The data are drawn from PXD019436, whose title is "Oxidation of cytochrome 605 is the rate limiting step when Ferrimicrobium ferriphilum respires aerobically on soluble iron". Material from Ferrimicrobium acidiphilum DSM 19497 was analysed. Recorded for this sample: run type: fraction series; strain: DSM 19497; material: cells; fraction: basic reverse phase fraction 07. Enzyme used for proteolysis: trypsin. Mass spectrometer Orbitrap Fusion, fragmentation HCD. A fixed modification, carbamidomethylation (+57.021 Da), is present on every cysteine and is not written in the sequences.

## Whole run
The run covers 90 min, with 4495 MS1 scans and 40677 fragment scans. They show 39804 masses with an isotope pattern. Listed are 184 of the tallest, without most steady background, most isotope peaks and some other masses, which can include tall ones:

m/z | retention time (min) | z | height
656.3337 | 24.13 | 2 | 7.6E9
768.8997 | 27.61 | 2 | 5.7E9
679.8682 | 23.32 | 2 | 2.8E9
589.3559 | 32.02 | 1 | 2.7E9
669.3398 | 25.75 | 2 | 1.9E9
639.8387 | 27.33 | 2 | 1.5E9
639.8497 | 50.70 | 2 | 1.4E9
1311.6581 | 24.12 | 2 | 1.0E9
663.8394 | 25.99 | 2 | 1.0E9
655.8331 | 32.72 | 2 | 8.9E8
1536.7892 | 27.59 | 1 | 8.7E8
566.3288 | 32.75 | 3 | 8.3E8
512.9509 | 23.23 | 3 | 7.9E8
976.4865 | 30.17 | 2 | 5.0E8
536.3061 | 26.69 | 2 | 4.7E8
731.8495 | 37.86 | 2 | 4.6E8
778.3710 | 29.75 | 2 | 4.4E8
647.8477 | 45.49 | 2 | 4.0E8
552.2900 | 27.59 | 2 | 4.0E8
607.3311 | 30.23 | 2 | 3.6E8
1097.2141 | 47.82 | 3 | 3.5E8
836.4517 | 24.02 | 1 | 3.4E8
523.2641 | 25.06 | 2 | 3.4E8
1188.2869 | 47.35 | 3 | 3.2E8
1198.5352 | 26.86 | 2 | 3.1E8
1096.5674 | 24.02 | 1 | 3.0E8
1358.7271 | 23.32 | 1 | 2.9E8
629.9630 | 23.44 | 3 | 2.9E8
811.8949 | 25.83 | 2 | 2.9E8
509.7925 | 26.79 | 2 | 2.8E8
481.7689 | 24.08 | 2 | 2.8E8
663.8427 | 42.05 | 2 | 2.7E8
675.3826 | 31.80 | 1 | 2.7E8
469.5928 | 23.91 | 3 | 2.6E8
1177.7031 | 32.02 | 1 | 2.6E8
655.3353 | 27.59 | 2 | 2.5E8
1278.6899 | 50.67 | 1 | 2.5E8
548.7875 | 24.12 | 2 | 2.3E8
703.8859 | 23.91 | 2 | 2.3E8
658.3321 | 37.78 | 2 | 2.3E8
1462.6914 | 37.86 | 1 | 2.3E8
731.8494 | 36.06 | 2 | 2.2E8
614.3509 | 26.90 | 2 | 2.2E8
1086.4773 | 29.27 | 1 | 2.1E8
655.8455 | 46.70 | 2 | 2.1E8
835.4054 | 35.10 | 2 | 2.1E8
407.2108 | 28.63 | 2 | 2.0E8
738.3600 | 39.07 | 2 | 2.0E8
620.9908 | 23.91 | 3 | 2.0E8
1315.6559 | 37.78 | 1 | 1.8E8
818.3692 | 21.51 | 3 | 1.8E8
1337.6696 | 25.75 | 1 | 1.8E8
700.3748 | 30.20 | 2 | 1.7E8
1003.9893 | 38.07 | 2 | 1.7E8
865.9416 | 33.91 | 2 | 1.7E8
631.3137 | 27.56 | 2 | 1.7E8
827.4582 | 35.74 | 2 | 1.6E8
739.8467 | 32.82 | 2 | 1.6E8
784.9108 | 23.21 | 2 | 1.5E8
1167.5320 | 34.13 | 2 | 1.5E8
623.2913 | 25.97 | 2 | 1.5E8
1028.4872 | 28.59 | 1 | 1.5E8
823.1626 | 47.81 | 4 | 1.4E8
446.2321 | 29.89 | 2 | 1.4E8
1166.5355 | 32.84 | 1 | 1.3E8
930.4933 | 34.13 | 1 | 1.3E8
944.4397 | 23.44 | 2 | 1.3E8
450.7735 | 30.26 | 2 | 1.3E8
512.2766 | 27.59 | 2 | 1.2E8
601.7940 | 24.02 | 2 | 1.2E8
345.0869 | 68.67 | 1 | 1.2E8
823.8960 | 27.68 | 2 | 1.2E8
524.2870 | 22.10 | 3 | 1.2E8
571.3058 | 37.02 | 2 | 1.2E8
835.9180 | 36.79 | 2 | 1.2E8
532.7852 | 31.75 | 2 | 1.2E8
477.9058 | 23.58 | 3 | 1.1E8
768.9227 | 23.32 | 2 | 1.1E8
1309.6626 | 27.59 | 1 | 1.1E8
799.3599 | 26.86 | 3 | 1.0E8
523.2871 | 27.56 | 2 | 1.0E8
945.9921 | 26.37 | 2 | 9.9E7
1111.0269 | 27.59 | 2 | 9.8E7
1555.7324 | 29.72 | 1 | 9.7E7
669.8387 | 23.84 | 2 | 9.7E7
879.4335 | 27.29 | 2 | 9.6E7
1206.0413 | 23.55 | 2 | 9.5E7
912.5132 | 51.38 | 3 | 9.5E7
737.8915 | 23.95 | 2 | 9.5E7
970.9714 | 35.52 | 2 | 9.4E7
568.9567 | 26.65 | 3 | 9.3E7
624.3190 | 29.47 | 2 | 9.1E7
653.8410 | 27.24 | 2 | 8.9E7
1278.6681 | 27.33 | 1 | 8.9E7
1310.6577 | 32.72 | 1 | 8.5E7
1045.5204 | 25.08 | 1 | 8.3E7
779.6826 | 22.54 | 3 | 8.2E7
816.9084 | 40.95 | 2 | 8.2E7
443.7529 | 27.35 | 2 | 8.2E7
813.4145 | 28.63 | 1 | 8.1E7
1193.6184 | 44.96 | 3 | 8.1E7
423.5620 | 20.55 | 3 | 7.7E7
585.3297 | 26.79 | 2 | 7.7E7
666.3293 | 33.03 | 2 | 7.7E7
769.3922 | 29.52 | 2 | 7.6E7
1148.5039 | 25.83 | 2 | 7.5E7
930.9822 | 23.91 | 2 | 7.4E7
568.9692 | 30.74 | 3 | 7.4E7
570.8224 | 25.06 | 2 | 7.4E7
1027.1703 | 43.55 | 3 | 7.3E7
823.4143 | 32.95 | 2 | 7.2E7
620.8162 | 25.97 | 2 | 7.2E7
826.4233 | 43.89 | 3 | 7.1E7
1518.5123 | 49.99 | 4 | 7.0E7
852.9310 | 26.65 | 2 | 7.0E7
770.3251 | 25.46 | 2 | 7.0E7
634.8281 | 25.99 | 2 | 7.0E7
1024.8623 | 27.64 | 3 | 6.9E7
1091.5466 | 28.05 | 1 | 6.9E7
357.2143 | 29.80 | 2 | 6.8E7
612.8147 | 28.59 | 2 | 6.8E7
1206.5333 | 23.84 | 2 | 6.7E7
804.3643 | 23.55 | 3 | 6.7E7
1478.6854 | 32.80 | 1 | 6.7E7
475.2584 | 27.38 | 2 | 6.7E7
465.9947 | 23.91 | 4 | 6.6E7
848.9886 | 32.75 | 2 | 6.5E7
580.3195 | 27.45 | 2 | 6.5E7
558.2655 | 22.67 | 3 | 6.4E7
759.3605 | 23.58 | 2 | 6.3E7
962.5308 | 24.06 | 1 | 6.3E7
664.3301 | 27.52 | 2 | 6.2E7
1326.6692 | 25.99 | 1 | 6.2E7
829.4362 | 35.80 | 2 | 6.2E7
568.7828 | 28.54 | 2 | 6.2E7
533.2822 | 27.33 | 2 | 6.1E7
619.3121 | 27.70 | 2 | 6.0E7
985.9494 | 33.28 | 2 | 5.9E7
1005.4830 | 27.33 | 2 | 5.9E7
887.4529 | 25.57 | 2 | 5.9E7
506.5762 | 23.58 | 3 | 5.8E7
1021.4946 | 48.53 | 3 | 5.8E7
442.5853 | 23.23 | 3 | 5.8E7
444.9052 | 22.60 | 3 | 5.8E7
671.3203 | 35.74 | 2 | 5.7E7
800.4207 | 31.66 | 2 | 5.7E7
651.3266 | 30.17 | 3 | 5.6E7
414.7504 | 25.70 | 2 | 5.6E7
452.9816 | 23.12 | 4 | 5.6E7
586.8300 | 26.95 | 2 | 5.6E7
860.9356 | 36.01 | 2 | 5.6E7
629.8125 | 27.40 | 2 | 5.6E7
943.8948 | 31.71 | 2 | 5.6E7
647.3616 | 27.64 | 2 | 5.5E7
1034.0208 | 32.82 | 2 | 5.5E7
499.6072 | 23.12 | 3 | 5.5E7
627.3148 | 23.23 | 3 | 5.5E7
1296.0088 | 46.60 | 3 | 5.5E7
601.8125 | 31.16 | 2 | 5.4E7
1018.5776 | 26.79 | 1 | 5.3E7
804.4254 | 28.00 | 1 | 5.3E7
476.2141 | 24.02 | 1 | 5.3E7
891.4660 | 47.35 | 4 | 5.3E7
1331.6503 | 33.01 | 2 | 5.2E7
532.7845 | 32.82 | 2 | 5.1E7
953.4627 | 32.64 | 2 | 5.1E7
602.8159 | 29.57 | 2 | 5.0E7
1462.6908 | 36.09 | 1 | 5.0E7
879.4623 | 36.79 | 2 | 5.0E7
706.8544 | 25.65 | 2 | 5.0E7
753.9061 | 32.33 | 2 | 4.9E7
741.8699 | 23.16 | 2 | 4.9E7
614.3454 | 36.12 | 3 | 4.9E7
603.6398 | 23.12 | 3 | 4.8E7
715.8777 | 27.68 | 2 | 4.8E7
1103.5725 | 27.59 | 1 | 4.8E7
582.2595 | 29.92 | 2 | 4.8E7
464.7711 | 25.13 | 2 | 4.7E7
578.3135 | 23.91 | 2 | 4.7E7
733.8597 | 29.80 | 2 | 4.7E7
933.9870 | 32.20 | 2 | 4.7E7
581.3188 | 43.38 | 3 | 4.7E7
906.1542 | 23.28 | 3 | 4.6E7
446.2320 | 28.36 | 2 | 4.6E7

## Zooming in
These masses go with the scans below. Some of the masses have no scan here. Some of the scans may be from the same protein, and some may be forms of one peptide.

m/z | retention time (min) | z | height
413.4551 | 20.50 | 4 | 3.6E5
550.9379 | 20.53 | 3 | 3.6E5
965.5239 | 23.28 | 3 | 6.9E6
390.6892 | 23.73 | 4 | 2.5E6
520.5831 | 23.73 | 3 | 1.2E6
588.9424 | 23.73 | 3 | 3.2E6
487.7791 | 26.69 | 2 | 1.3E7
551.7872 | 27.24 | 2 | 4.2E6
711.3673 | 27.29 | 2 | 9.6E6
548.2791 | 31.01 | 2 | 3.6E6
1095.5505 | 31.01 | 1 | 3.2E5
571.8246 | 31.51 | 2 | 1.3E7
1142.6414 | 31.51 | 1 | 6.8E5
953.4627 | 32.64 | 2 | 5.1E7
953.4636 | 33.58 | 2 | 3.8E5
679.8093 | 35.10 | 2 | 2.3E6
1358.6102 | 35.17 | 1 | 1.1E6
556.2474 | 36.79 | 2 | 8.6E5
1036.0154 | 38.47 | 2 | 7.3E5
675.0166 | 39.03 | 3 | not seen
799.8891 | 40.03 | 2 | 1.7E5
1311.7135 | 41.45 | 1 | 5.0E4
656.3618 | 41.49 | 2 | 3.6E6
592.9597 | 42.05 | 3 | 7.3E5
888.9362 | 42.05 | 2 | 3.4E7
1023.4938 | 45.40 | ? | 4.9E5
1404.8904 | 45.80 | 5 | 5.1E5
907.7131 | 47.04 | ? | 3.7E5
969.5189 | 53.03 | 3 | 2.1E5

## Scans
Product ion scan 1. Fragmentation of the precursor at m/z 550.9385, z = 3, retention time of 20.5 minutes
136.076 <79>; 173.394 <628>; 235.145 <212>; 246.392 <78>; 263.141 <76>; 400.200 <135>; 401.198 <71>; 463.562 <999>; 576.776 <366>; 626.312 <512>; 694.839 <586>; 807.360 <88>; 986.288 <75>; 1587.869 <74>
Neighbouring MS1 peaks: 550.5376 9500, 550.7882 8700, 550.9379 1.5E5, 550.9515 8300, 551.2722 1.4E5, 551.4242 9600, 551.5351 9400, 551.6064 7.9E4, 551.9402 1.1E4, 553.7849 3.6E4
Assignments: {"y10++": 576.776, "y11++": 626.312, "y12++": 694.839, "y12+++": 463.562, "b2": 263.141, "b3": 400.200, "a2": 235.145, "imm Y": 136.076}
First choice: YVHVNAASSDRFER (low, 60%)

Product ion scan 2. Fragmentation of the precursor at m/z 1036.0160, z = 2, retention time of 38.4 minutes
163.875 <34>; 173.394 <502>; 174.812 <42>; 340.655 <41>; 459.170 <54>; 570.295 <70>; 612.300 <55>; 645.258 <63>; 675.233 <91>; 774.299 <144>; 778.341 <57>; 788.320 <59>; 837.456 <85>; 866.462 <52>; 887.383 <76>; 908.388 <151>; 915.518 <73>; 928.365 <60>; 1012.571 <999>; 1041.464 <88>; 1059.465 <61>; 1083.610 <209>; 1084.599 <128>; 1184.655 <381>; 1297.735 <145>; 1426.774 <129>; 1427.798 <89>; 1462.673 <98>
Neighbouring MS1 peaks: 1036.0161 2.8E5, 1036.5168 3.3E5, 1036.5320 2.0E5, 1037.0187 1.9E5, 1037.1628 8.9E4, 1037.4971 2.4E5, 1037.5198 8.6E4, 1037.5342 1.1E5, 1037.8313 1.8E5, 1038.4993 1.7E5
Assignments: {"y8": 915.518, "y9": 1012.571, "y10": 1083.610, "y11": 1184.655, "y12": 1297.735, "y13": 1426.774, "b4": 459.170, "b5": 645.258, "b6": 774.299, "b7": 887.383, "b9": 1059.465, "b9-H2O": 1041.464}
First choice: VDEDWQ[Deamidated]ITAPPNTLTELK (high, 90%)

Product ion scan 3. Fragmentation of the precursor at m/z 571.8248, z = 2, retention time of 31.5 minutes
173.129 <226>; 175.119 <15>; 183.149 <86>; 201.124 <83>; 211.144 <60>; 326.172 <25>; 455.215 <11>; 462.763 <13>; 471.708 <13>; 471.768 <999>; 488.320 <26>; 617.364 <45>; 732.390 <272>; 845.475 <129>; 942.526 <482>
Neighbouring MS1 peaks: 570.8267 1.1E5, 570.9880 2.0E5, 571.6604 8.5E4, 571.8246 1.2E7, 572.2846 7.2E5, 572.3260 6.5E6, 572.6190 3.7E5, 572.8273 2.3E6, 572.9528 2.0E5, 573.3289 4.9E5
Assignments: {"y1": 175.119, "y4": 488.320, "y5": 617.364, "y6": 732.390, "y7": 845.475, "y8": 942.526, "y8++": 471.768, "b2": 201.124, "y8-H2O++": 462.763, "a2": 173.129, "int. PL-CO": 183.149, "int. PL": 211.144, "int. PLD": 326.172, "int. PLDE": 455.215}
First choice: TVPLDESLIR (very high, 99%)

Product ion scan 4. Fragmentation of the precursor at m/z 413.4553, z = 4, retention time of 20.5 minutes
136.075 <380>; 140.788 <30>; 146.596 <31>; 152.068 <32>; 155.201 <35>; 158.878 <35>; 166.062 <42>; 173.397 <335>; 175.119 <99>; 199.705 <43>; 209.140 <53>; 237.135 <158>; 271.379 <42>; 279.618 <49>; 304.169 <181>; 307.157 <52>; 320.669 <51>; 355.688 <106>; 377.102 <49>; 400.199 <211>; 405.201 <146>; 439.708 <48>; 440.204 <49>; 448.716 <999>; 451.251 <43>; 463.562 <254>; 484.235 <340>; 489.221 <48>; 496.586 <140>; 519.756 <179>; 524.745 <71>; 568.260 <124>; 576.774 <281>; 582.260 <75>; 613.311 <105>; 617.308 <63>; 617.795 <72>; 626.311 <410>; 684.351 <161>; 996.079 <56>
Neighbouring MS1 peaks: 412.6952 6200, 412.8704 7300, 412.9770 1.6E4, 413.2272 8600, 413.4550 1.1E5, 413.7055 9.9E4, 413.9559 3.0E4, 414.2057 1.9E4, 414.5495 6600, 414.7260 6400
Assignments: {"y1": 175.119, "y4++": 304.169, "y6++": 405.201, "y7++": 448.716, "y8++": 484.235, "y9++": 519.756, "y10++": 576.774, "y11++": 626.311, "y12+++": 463.562, "y13+++": 496.586, "b3": 400.199, "b5": 613.311, "b5++": 307.157, "b6": 684.351, "y7-H2O++": 439.708, "y7-NH3++": 440.204, "y10-NH3++": 568.260, "y11-H2O++": 617.308, "y11-NH3++": 617.795, "int. VH-CO": 209.140, "int. VH": 237.135, "imm Y": 136.075}
First choice: YVHVNAASSDRFER (very high, 99%)

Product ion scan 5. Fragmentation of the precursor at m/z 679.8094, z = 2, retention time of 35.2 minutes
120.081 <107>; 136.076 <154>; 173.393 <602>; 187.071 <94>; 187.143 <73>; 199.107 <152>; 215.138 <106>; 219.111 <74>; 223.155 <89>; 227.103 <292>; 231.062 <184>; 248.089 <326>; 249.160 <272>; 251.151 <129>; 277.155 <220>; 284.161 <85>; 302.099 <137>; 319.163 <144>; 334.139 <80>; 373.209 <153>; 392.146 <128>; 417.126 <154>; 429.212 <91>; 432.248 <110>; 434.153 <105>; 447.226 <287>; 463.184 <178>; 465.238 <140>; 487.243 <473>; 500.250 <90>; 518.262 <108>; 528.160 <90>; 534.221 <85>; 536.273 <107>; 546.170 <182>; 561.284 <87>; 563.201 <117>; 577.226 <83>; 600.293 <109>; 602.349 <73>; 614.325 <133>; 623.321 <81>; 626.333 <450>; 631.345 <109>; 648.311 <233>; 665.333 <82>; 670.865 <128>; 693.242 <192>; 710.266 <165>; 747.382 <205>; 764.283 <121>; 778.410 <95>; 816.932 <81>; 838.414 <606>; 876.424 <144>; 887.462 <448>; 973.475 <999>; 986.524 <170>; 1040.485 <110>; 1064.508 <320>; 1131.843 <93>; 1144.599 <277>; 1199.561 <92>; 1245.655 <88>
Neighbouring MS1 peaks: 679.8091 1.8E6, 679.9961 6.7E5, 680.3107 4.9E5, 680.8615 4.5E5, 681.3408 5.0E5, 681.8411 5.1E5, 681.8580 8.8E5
Assignments: {"y2": 248.089, "y4": 434.153, "y5": 563.201, "y6": 710.266, "b2": 277.155, "b4": 465.238, "y2-NH3": 231.062, "y3-NH3": 302.099, "y4-NH3": 417.126, "y5-NH3": 546.170, "y6-NH3": 693.242, "y7-NH3": 764.283, "b4-H2O": 447.226, "b6-H2O": 631.345, "b7-H2O": 778.410, "a2": 249.160, "int. STIA": 373.209, "int. FED": 392.146, "int. AFED": 463.184, "imm F": 120.081, "imm Y": 136.076}
First choice: IYSTIAFEDAND (high, 95%)

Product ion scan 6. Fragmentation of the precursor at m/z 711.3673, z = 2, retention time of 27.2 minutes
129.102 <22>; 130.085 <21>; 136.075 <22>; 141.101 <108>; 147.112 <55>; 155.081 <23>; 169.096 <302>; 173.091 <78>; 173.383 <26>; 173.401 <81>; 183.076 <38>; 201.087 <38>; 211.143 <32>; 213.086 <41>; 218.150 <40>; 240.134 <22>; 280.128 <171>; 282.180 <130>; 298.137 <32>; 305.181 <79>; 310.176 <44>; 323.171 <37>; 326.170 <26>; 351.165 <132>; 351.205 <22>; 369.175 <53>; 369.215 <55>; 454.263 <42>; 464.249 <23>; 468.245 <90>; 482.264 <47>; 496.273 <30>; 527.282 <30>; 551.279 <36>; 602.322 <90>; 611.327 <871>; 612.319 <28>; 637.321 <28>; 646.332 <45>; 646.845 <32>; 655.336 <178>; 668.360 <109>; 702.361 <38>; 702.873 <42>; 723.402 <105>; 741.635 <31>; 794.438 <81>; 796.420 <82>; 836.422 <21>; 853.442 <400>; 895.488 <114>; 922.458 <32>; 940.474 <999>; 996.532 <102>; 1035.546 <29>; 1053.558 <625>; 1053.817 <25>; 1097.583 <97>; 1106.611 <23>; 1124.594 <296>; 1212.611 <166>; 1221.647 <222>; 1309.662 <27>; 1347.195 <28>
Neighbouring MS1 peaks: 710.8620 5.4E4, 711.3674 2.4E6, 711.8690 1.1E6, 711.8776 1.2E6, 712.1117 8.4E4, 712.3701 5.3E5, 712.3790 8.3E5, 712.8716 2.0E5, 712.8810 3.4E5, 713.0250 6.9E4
Assignments: {"y1": 147.112, "y2": 218.150, "y3": 305.181, "y4": 468.245, "y6": 668.360, "y7": 796.420, "y8": 853.442, "y9": 940.474, "y10": 1053.558, "y10++": 527.282, "y11": 1124.594, "y12": 1221.647, "y12++": 611.327, "y13++": 646.845, "b2": 201.087, "b3": 298.137, "b4": 369.175, "b5": 482.264, "y1-H2O": 129.102, "y1-NH3": 130.085, "y8-NH3": 836.422, "y9-H2O": 922.458, "y10-H2O": 1035.546, "y12-H2O++": 602.322, "b2-H2O": 183.076, "b3-H2O": 280.128, "b4-H2O": 351.165, "b5-H2O": 464.249, "b6-H2O": 551.279, "a2": 173.091, "a5": 454.263, "p-H2O++": 702.361, "int. AP-CO": 141.101, "int. AP": 169.096, "int. APA": 240.134, "int. PAL": 282.180, "int. PALS": 369.215, "imm Y": 136.075}
First choice: Q[Deamidated]APALSGQSLYSAK (very high, 99%)

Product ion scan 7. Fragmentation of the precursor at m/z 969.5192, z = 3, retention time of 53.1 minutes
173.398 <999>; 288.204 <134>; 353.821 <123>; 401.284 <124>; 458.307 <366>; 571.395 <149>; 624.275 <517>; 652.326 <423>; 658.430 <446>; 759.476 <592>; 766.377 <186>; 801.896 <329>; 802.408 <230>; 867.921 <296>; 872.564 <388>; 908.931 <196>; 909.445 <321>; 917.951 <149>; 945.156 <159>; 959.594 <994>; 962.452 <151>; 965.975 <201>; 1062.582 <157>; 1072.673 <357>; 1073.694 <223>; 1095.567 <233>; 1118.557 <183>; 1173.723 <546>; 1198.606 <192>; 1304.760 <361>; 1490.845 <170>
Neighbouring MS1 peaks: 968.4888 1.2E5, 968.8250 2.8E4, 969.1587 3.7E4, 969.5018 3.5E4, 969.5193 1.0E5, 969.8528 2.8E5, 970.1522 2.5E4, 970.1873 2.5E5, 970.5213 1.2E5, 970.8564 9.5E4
Assignments: {"y2": 288.204, "y3": 401.284, "y4": 458.307, "y5": 571.395, "y6": 658.430, "y7": 759.476, "y8": 872.564, "y9": 959.594, "y10": 1072.673, "y11": 1173.723, "y12": 1304.760, "y14": 1490.845, "b7": 624.275, "b10": 962.452, "b12": 1118.557, "b14++": 652.326, "b16++": 766.377, "b17++": 801.896, "b19++": 917.951, "b19-H2O++": 908.931, "b19-NH3++": 909.445, "b20-NH3++": 965.975}
First choice: DSHAAAAPQLGVNALDAMTISLTSIGLLR (very high, 99%)

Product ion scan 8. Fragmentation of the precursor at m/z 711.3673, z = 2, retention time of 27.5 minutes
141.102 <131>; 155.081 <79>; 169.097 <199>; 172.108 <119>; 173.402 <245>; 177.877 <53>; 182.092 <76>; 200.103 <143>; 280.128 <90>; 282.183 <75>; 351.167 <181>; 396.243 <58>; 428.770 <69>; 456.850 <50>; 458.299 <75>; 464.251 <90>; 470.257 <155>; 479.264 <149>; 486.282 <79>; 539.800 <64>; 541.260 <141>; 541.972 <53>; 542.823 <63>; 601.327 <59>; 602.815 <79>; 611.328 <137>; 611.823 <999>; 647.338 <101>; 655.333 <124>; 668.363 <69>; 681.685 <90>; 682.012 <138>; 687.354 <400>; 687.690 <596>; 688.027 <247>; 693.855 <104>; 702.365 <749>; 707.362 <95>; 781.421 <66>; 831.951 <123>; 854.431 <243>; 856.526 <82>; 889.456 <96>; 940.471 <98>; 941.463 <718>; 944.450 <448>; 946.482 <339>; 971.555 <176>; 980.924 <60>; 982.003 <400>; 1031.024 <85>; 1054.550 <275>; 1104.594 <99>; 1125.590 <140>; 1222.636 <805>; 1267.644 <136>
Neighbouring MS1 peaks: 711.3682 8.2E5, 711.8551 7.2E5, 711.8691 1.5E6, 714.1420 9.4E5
Assignments: {"y6": 668.363, "y8": 854.431, "y9": 941.463, "y10": 1054.550, "y11": 1125.590, "y12": 1222.636, "y12++": 611.823, "y13++": 647.338, "b2": 200.103, "y12-H2O++": 602.815, "b2-H2O": 182.092, "b3-NH3": 280.128, "b4-NH3": 351.167, "b5-NH3": 464.251, "a2": 172.108, "p-H2O++": 702.365, "int. AP-CO": 141.102, "int. AP": 169.097, "int. PAL": 282.183}
First choice: QAPALSGQ[Deamidated]SLYSAK (high, 95%)

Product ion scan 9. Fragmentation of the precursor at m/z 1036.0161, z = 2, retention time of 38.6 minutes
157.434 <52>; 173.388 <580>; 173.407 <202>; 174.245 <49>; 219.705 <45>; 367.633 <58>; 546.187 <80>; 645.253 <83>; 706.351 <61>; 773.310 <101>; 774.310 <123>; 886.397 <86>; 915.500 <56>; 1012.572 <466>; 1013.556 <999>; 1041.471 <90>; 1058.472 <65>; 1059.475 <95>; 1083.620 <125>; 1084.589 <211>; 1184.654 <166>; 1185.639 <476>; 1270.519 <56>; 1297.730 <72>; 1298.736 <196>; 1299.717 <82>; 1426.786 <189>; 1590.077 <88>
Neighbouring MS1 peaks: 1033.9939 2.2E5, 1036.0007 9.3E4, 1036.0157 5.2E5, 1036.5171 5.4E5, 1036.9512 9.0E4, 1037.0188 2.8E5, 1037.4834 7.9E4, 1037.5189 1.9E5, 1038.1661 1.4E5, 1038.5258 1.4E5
Assignments: {"y9": 1013.556, "y10": 1084.589, "y11": 1185.639, "y12": 1298.736, "y13": 1426.786, "b5": 645.253, "b6": 773.310, "b7": 886.397, "b9": 1058.472, "int. DEDW": 546.187}
First choice: VDEDWQITAPPN[Deamidated]TLTELK (moderate, 70%)

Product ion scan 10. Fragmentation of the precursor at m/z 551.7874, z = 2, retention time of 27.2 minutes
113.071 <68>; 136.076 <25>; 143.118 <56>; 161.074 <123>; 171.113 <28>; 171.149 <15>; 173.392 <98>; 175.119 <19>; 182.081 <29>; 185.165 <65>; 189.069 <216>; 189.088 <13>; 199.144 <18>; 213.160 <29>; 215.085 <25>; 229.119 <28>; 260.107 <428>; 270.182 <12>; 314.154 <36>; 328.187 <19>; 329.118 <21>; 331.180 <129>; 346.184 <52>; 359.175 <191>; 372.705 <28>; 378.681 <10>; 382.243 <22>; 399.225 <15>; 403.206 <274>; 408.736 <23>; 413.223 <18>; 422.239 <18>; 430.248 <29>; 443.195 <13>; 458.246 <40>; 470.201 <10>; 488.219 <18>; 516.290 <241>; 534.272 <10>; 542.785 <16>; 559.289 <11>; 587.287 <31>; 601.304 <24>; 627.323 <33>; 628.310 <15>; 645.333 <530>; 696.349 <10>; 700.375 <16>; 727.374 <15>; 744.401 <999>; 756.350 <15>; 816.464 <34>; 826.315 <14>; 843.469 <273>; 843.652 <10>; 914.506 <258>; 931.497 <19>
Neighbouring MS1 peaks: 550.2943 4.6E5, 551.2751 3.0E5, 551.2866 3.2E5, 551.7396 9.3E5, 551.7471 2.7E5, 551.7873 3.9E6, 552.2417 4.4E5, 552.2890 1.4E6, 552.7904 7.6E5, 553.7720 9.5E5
Assignments: {"y1": 175.119, "y3": 346.184, "y4": 403.206, "y5": 516.290, "y6": 645.333, "y7": 744.401, "y7++": 372.705, "y8": 843.469, "y8++": 422.239, "y9": 914.506, "b2": 189.069, "b3": 260.107, "b4": 359.175, "b5": 458.246, "b6": 587.287, "b7": 700.375, "y6-H2O": 627.323, "y6-NH3": 628.310, "y7-NH3": 727.374, "a2": 161.074, "a4": 331.180, "a5": 430.248, "a6": 559.289, "p-H2O++": 542.785, "int. AV-CO": 143.118, "int. AV": 171.113, "int. VV-CO": 171.149, "int. VV": 199.144, "int. VE": 229.119, "int. AVV": 270.182, "int. VVE": 328.187, "int. AVVE": 399.225}
First choice: GMAVVELGGNR (very high, 99%)

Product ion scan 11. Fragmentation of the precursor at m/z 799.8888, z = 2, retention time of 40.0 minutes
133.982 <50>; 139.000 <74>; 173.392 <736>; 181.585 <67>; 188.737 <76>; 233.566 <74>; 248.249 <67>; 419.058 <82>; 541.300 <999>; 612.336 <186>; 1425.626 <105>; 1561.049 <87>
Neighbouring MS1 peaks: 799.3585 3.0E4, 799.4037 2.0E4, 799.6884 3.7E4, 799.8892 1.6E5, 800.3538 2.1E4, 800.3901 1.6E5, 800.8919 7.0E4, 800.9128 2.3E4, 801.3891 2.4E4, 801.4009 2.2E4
Assignments: {"y5": 541.300, "y6": 612.336}
First choice: VDEDWQITAPPNTL (low, 60%)

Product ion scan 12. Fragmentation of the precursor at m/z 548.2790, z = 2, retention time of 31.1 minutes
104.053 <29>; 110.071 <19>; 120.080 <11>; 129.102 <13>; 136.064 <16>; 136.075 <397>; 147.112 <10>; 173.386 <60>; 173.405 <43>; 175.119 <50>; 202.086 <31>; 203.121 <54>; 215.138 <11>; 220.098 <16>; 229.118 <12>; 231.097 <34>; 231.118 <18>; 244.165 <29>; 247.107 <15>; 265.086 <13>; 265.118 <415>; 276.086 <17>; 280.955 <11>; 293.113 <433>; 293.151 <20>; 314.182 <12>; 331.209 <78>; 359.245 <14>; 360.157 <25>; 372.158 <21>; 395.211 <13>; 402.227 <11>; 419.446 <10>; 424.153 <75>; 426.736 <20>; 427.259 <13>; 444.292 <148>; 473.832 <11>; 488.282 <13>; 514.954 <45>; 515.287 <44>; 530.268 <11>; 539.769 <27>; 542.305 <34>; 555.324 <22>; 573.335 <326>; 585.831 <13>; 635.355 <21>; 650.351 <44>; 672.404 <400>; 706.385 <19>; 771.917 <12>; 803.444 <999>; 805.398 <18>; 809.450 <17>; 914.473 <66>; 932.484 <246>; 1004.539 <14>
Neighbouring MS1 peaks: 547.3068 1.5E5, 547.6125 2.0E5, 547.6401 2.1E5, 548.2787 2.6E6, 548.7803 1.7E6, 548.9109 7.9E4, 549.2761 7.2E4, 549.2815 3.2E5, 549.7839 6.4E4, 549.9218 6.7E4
Assignments: {"y1": 175.119, "y3": 359.245, "y4": 488.282, "y5": 635.355, "y6": 706.385, "b3-H2O": 372.158, "a2": 215.138, "p-NH3++": 539.769, "imm M": 104.053, "imm F": 120.080}
First choice: ELM[Oxidation]AFEIAR (high, 90%)

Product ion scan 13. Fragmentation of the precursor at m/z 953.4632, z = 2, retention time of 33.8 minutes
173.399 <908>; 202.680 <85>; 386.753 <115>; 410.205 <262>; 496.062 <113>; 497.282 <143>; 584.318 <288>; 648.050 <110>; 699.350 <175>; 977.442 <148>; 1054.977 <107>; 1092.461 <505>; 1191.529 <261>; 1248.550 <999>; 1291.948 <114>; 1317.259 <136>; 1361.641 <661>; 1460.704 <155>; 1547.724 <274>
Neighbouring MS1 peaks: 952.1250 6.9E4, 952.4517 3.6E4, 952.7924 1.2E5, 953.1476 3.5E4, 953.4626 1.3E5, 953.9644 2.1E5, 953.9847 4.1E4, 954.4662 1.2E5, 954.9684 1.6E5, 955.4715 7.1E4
Assignments: {"y5": 497.282, "y6": 584.318, "y7": 699.350, "y9": 977.442, "y10": 1092.461, "y11": 1191.529, "y12": 1248.550, "y13": 1361.641, "y14": 1460.704, "y15": 1547.724}
First choice: GTTVSVLGVDYDDSPGPAR (very high, 99%)

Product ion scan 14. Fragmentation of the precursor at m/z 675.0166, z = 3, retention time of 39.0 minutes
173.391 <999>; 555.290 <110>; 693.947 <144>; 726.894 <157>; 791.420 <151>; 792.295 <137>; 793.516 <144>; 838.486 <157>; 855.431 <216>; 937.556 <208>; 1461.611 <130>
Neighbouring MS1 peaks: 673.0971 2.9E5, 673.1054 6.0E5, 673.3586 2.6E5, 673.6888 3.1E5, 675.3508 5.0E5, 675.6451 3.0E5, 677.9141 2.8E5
Assignments: {"y5": 555.290, "y8": 838.486, "y9": 937.556, "y14++": 726.894, "y15++": 791.420, "y16++": 855.431}
First choice: VDVQEGSEEIVVALAEHAK (high, 90%)

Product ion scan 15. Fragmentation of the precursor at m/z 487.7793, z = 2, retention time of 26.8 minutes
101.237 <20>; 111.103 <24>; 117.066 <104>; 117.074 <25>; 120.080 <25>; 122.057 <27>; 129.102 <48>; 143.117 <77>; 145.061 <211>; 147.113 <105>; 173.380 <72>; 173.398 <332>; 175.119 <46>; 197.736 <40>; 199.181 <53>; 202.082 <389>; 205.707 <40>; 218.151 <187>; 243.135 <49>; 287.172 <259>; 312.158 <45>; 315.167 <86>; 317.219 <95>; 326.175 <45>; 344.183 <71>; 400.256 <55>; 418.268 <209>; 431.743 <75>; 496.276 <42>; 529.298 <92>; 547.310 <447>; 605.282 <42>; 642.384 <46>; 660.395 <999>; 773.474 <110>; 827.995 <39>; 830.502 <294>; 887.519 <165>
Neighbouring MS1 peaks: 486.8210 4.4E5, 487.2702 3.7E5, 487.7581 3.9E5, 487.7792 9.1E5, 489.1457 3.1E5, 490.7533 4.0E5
Assignments: {"y1": 147.113, "y2": 218.151, "y3": 317.219, "y4": 418.268, "y5": 547.310, "y6": 660.395, "y7": 773.474, "y8": 830.502, "y9": 887.519, "b2": 145.061, "b3": 202.082, "b4": 315.167, "y1-H2O": 129.102, "y4-H2O": 400.256, "y5-H2O": 529.298, "y6-H2O": 642.384, "a2": 117.066, "a4": 287.172, "int. LE": 243.135, "int. LET": 344.183}
First choice: SGGLLETVAK (very high, 99%)

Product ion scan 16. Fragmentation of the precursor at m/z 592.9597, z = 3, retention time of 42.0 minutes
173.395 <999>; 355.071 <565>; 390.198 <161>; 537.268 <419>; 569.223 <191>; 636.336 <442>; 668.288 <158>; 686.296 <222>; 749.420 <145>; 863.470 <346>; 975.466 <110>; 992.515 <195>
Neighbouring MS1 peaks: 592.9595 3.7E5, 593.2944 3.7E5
Assignments: {"y4": 390.198, "y5": 537.268, "y6": 636.336, "y7": 749.420, "y8": 863.470, "y9": 992.515, "b7": 686.296, "b6-H2O": 569.223, "b7-H2O": 668.288}
First choice: EDDGGLVVENLVFGGEK (high, 90%)

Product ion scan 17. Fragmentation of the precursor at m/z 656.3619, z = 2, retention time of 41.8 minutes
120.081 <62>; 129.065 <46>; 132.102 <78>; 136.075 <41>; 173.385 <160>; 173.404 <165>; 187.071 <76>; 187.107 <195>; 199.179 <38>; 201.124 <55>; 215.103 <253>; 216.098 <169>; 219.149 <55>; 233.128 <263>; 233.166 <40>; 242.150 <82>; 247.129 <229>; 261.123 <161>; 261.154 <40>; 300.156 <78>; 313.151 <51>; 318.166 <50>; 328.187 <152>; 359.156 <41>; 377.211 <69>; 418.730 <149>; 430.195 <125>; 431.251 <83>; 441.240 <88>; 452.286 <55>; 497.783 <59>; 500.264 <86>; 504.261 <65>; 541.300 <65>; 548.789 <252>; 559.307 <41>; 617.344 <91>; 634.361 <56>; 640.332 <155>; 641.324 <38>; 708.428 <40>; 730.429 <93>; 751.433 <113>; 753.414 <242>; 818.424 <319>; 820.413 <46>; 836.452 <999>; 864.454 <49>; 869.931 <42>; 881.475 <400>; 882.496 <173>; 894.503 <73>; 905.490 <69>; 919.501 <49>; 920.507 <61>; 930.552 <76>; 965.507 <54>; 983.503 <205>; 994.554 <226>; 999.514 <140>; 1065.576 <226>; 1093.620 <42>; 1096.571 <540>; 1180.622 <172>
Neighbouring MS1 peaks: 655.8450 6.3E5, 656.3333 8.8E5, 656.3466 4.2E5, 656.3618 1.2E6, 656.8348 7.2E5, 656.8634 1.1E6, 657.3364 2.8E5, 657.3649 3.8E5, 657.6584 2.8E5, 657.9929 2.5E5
Assignments: {"y1": 132.102, "y2": 247.129, "y3": 318.166, "y4": 431.251, "y5": 559.307, "b3": 359.156, "b4": 430.195, "b6": 640.332, "b7": 753.414, "b7++": 377.211, "b8": 881.475, "b8++": 441.240, "b9": 994.554, "b9++": 497.783, "b11": 1180.622, "y3-H2O": 300.156, "y5-H2O": 541.300, "b8-NH3": 864.454, "int. PILQ": 452.286}
First choice: DKDAPILQIADL (very high, 99%)

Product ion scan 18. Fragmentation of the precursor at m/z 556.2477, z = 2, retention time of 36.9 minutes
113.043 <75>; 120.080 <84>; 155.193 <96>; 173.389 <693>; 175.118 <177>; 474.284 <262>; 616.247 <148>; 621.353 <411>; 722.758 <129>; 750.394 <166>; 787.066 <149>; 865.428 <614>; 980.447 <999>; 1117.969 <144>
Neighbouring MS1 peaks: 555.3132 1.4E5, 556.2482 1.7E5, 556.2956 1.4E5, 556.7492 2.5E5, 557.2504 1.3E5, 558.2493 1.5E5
Assignments: {"y1": 175.118, "y3": 474.284, "y4": 621.353, "y5": 750.394, "y6": 865.428, "y7": 980.447, "imm F": 120.080}
First choice: MDDEFWLR (very high, 99%)

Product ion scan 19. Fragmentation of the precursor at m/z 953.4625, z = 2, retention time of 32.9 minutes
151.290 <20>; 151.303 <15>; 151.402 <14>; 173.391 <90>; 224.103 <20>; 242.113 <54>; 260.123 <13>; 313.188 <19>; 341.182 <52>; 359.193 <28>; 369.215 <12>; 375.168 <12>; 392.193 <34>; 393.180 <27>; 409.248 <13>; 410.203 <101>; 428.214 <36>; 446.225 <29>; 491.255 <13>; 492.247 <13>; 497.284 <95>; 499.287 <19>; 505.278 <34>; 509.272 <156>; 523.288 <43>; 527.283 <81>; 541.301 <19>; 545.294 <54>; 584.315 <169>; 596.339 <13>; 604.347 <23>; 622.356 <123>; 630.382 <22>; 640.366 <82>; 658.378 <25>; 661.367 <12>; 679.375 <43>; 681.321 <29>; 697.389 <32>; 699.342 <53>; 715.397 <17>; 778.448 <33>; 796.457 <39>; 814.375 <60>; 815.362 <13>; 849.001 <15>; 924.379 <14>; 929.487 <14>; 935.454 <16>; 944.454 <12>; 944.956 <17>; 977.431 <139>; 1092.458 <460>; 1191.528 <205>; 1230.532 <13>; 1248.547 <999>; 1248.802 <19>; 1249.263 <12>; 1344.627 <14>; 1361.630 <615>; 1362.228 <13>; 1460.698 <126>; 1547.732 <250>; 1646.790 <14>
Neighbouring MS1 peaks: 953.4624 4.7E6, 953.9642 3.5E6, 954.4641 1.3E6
The same precursor as scan 13. The peaks in common include that scan's y7, y9, y10, y11, y12, y13, y14 and y15.
Assignments: {"y5": 497.284, "y6": 584.315, "y7": 699.342, "y8": 814.375, "y9": 977.431, "y10": 1092.458, "y11": 1191.528, "y12": 1248.547, "y13": 1361.630, "y13++": 681.321, "y14": 1460.698, "y15": 1547.732, "y16": 1646.790, "b3": 260.123, "b4": 359.193, "b5": 446.225, "b6": 545.294, "b7": 658.378, "b8": 715.397, "b10": 929.487, "y12-H2O": 1230.532, "b3-H2O": 242.113, "b4-H2O": 341.182, "b5-H2O": 428.214, "b6-H2O": 527.283, "b7-H2O": 640.366, "b8-H2O": 697.389, "b9-H2O": 796.457, "a7": 630.382, "p-H2O++": 944.454, "p-NH3++": 944.956}
First choice: GTTVSVLGVDYDDSPGPAR (very high, 99%)

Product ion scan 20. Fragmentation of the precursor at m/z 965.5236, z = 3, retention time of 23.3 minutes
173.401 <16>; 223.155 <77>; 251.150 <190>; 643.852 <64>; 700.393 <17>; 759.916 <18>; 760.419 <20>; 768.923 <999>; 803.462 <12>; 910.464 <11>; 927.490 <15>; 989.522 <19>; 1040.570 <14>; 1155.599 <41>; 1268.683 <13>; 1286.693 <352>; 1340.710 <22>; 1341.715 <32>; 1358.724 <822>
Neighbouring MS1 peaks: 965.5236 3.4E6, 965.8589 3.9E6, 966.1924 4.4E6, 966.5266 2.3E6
Assignments: no ion series assigned
First choice: unassigned

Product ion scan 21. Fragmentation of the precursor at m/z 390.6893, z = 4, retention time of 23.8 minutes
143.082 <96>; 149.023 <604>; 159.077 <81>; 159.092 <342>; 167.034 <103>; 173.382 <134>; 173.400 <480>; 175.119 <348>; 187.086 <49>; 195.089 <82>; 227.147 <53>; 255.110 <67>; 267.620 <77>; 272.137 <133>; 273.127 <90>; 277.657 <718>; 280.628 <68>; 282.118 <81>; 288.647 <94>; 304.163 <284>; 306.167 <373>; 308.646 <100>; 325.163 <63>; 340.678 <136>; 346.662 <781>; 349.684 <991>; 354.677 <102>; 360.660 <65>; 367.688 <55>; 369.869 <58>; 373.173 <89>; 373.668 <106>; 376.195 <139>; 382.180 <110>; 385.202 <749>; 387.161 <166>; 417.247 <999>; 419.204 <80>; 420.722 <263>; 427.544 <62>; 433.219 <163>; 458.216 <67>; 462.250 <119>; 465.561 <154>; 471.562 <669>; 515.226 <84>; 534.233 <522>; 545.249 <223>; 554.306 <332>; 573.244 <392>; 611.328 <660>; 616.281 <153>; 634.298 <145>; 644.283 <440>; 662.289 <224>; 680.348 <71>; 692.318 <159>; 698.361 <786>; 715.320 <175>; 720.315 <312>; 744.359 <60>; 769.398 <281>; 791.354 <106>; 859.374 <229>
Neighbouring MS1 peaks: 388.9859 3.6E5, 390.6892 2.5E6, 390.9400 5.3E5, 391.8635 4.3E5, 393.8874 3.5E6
Assignments: {"y1": 175.119, "y2": 304.163, "y3": 417.247, "y4": 554.306, "y4++": 277.657, "y5": 611.328, "y5++": 306.167, "y6": 698.361, "y6++": 349.684, "y7": 769.398, "y7++": 385.202, "y8++": 420.722, "y11+++": 433.219, "y12+++": 471.562, "b3": 419.204, "b4": 534.233, "b4++": 267.620, "b5": 720.315, "b5++": 360.660, "b6": 791.354, "y6-H2O": 680.348, "y6-H2O++": 340.678, "y7-H2O++": 376.195, "a5": 692.318, "int. AA": 143.082, "int. AS": 159.077, "int. GH": 195.089, "int. DR": 272.137, "int. SGH": 282.118, "int. DRD": 387.161, "int. RDW": 458.216, "int. DRDW": 573.244, "imm W": 159.092}
First choice: FDRDWAASGHLER (very high, 99%)

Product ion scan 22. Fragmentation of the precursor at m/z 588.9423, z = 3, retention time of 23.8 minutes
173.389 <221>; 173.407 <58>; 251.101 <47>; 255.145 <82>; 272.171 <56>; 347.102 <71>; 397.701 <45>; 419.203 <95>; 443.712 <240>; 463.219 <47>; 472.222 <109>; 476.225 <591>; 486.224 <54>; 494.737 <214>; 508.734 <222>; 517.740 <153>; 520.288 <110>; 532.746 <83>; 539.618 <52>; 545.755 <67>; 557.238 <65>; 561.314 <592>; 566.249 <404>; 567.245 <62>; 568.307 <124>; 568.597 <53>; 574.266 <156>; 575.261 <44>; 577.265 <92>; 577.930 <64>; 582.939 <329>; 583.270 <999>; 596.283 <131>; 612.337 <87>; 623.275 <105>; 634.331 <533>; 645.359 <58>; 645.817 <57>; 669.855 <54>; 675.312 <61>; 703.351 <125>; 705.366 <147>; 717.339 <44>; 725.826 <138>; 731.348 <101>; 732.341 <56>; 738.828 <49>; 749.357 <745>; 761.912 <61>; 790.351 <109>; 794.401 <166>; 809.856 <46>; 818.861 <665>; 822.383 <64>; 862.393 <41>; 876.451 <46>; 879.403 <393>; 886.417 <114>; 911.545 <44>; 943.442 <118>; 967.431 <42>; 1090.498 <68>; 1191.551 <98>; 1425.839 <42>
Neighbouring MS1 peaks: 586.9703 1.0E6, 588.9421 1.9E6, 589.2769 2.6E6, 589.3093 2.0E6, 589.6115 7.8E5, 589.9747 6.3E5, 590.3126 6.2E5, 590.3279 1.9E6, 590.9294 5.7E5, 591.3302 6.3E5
Assignments: {"y2": 272.171, "y4": 520.288, "y5": 634.331, "y6": 749.357, "y7": 886.417, "y7++": 443.712, "y8": 943.442, "y8++": 472.222, "y9": 1090.498, "y9++": 545.755, "y10": 1191.551, "y10++": 596.283, "y11++": 645.817, "y12++": 725.826, "y13++": 790.351, "y14++": 818.861, "b5": 574.266, "b6": 675.312, "b7": 822.383, "b8": 879.403, "b9++": 508.734, "b10++": 566.249, "b11++": 623.275, "y2-NH3": 255.145, "y6-H2O": 731.348, "y8-H2O++": 463.219, "y14-H2O++": 809.856, "b5-NH3": 557.238, "p-H2O+++": 582.939, "p-NH3+++": 583.270, "int. GEC": 347.102}
First choice: KGECVTFGHN[Deamidated]NFTPR (very high, 99%)

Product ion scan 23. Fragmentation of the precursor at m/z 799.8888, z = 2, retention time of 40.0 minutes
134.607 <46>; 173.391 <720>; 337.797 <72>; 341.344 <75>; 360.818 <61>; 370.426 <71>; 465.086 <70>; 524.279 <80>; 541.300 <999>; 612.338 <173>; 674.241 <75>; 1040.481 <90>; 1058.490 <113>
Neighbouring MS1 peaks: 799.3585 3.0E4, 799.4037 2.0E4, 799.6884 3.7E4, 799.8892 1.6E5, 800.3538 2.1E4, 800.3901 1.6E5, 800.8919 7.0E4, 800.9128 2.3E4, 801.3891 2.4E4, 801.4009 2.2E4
Assignments: {"y5": 541.300, "y6": 612.338, "b9": 1058.490, "y5-NH3": 524.279, "b9-H2O": 1040.481}
First choice: VDEDWQITAPPNTL (low, 60%)

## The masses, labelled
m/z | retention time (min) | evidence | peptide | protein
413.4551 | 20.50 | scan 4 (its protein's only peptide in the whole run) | YVHVNAASSDRFER | dnaJ2 (rests on one peptide)
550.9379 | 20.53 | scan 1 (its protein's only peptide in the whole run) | YVHVNAASSDRFER (uncertain) | dnaJ2, if the peptide is right (rests on one peptide)
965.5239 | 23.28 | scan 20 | unknown | -
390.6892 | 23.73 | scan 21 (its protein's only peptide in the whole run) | FDRDWAASGHLER | Peptidase M20 dimerisation domain-containing protein (A0A0D8FQP2) (rests on one peptide)
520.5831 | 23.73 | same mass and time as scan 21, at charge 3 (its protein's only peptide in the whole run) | FDRDWAASGHLER | Peptidase M20 dimerisation domain-containing protein (A0A0D8FQP2) (rests on one peptide)
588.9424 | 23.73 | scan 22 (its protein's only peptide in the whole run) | KGECVTFGHN[Deamidated]NFTPR | Uncharacterized protein (A0A0D8FYP9) (rests on one peptide)
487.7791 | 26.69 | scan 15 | SGGLLETVAK | Uncharacterized protein (A0A0D8FVP2)
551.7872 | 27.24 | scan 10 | GMAVVELGGNR | hisB
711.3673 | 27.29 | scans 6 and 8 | Q[Deamidated]APALSGQSLYSAK | cycY
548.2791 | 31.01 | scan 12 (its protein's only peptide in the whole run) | ELM[Oxidation]AFEIAR | crtB (rests on one peptide)
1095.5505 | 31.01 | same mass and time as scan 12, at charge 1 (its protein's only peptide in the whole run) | ELM[Oxidation]AFEIAR | crtB (rests on one peptide)
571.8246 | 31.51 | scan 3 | TVPLDESLIR | hisB
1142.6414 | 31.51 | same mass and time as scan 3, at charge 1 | TVPLDESLIR | hisB
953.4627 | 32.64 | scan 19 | GTTVSVLGVDYDDSPGPAR | cycY
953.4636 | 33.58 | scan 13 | GTTVSVLGVDYDDSPGPAR | cycY
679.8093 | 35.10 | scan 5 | IYSTIAFEDAND | Uncharacterized protein (A0A0D8FVP2)
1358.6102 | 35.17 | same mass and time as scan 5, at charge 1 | IYSTIAFEDAND | Uncharacterized protein (A0A0D8FVP2)
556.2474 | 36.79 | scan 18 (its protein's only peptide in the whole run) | MDDEFWLR | DUF962 domain-containing protein (A0A0D8FVB2) (rests on one peptide)
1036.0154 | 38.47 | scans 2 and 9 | VDEDWQ[Deamidated]ITAPPNTLTELK | Probable transcriptional regulatory protein FEAC_02710 (A0A0D8FY58)
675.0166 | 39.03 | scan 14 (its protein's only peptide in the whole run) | VDVQEGSEEIVVALAEHAK | dhaL (rests on one peptide)
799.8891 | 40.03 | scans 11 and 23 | VDEDWQITAPPNTL (uncertain) | Probable transcriptional regulatory protein FEAC_02710 (A0A0D8FY58), if the peptide is right
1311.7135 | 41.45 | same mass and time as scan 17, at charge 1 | DKDAPILQIADL | etfA
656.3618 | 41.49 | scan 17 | DKDAPILQIADL | etfA
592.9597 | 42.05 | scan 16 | EDDGGLVVENLVFGGEK | etfA
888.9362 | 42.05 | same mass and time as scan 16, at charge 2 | EDDGGLVVENLVFGGEK | etfA
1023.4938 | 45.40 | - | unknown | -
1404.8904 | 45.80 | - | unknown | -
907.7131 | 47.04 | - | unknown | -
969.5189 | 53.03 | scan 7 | DSHAAAAPQLGVNALDAMTISLTSIGLLR | abgB

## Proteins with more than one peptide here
- Scans 3 and 10: 2 peptides of Imidazoleglycerol-phosphate dehydratase (hisB, A0A0D8FRP1). These scans cover residues 94-103 and 112-122 of its 196 residues.
- Scans 5 and 15: 2 peptides of Uncharacterized protein (FEAC_07740, A0A0D8FVP2). These scans cover residues 238-247 and 253-264 of its 264 residues.
- Scans 6, 8, 13 and 19: 2 peptides of Thiol:disulfide interchange protein CycY (cycY, A0A0D8FTV3). These scans cover residues 51-64 and 101-119 of its 185 residues.
- Scans 16 and 17: 2 peptides of Electron transfer flavoprotein subunit alpha (etfA, A0A0D8FSW0). These scans cover residues 121-137 and 289-300 of its 323 residues.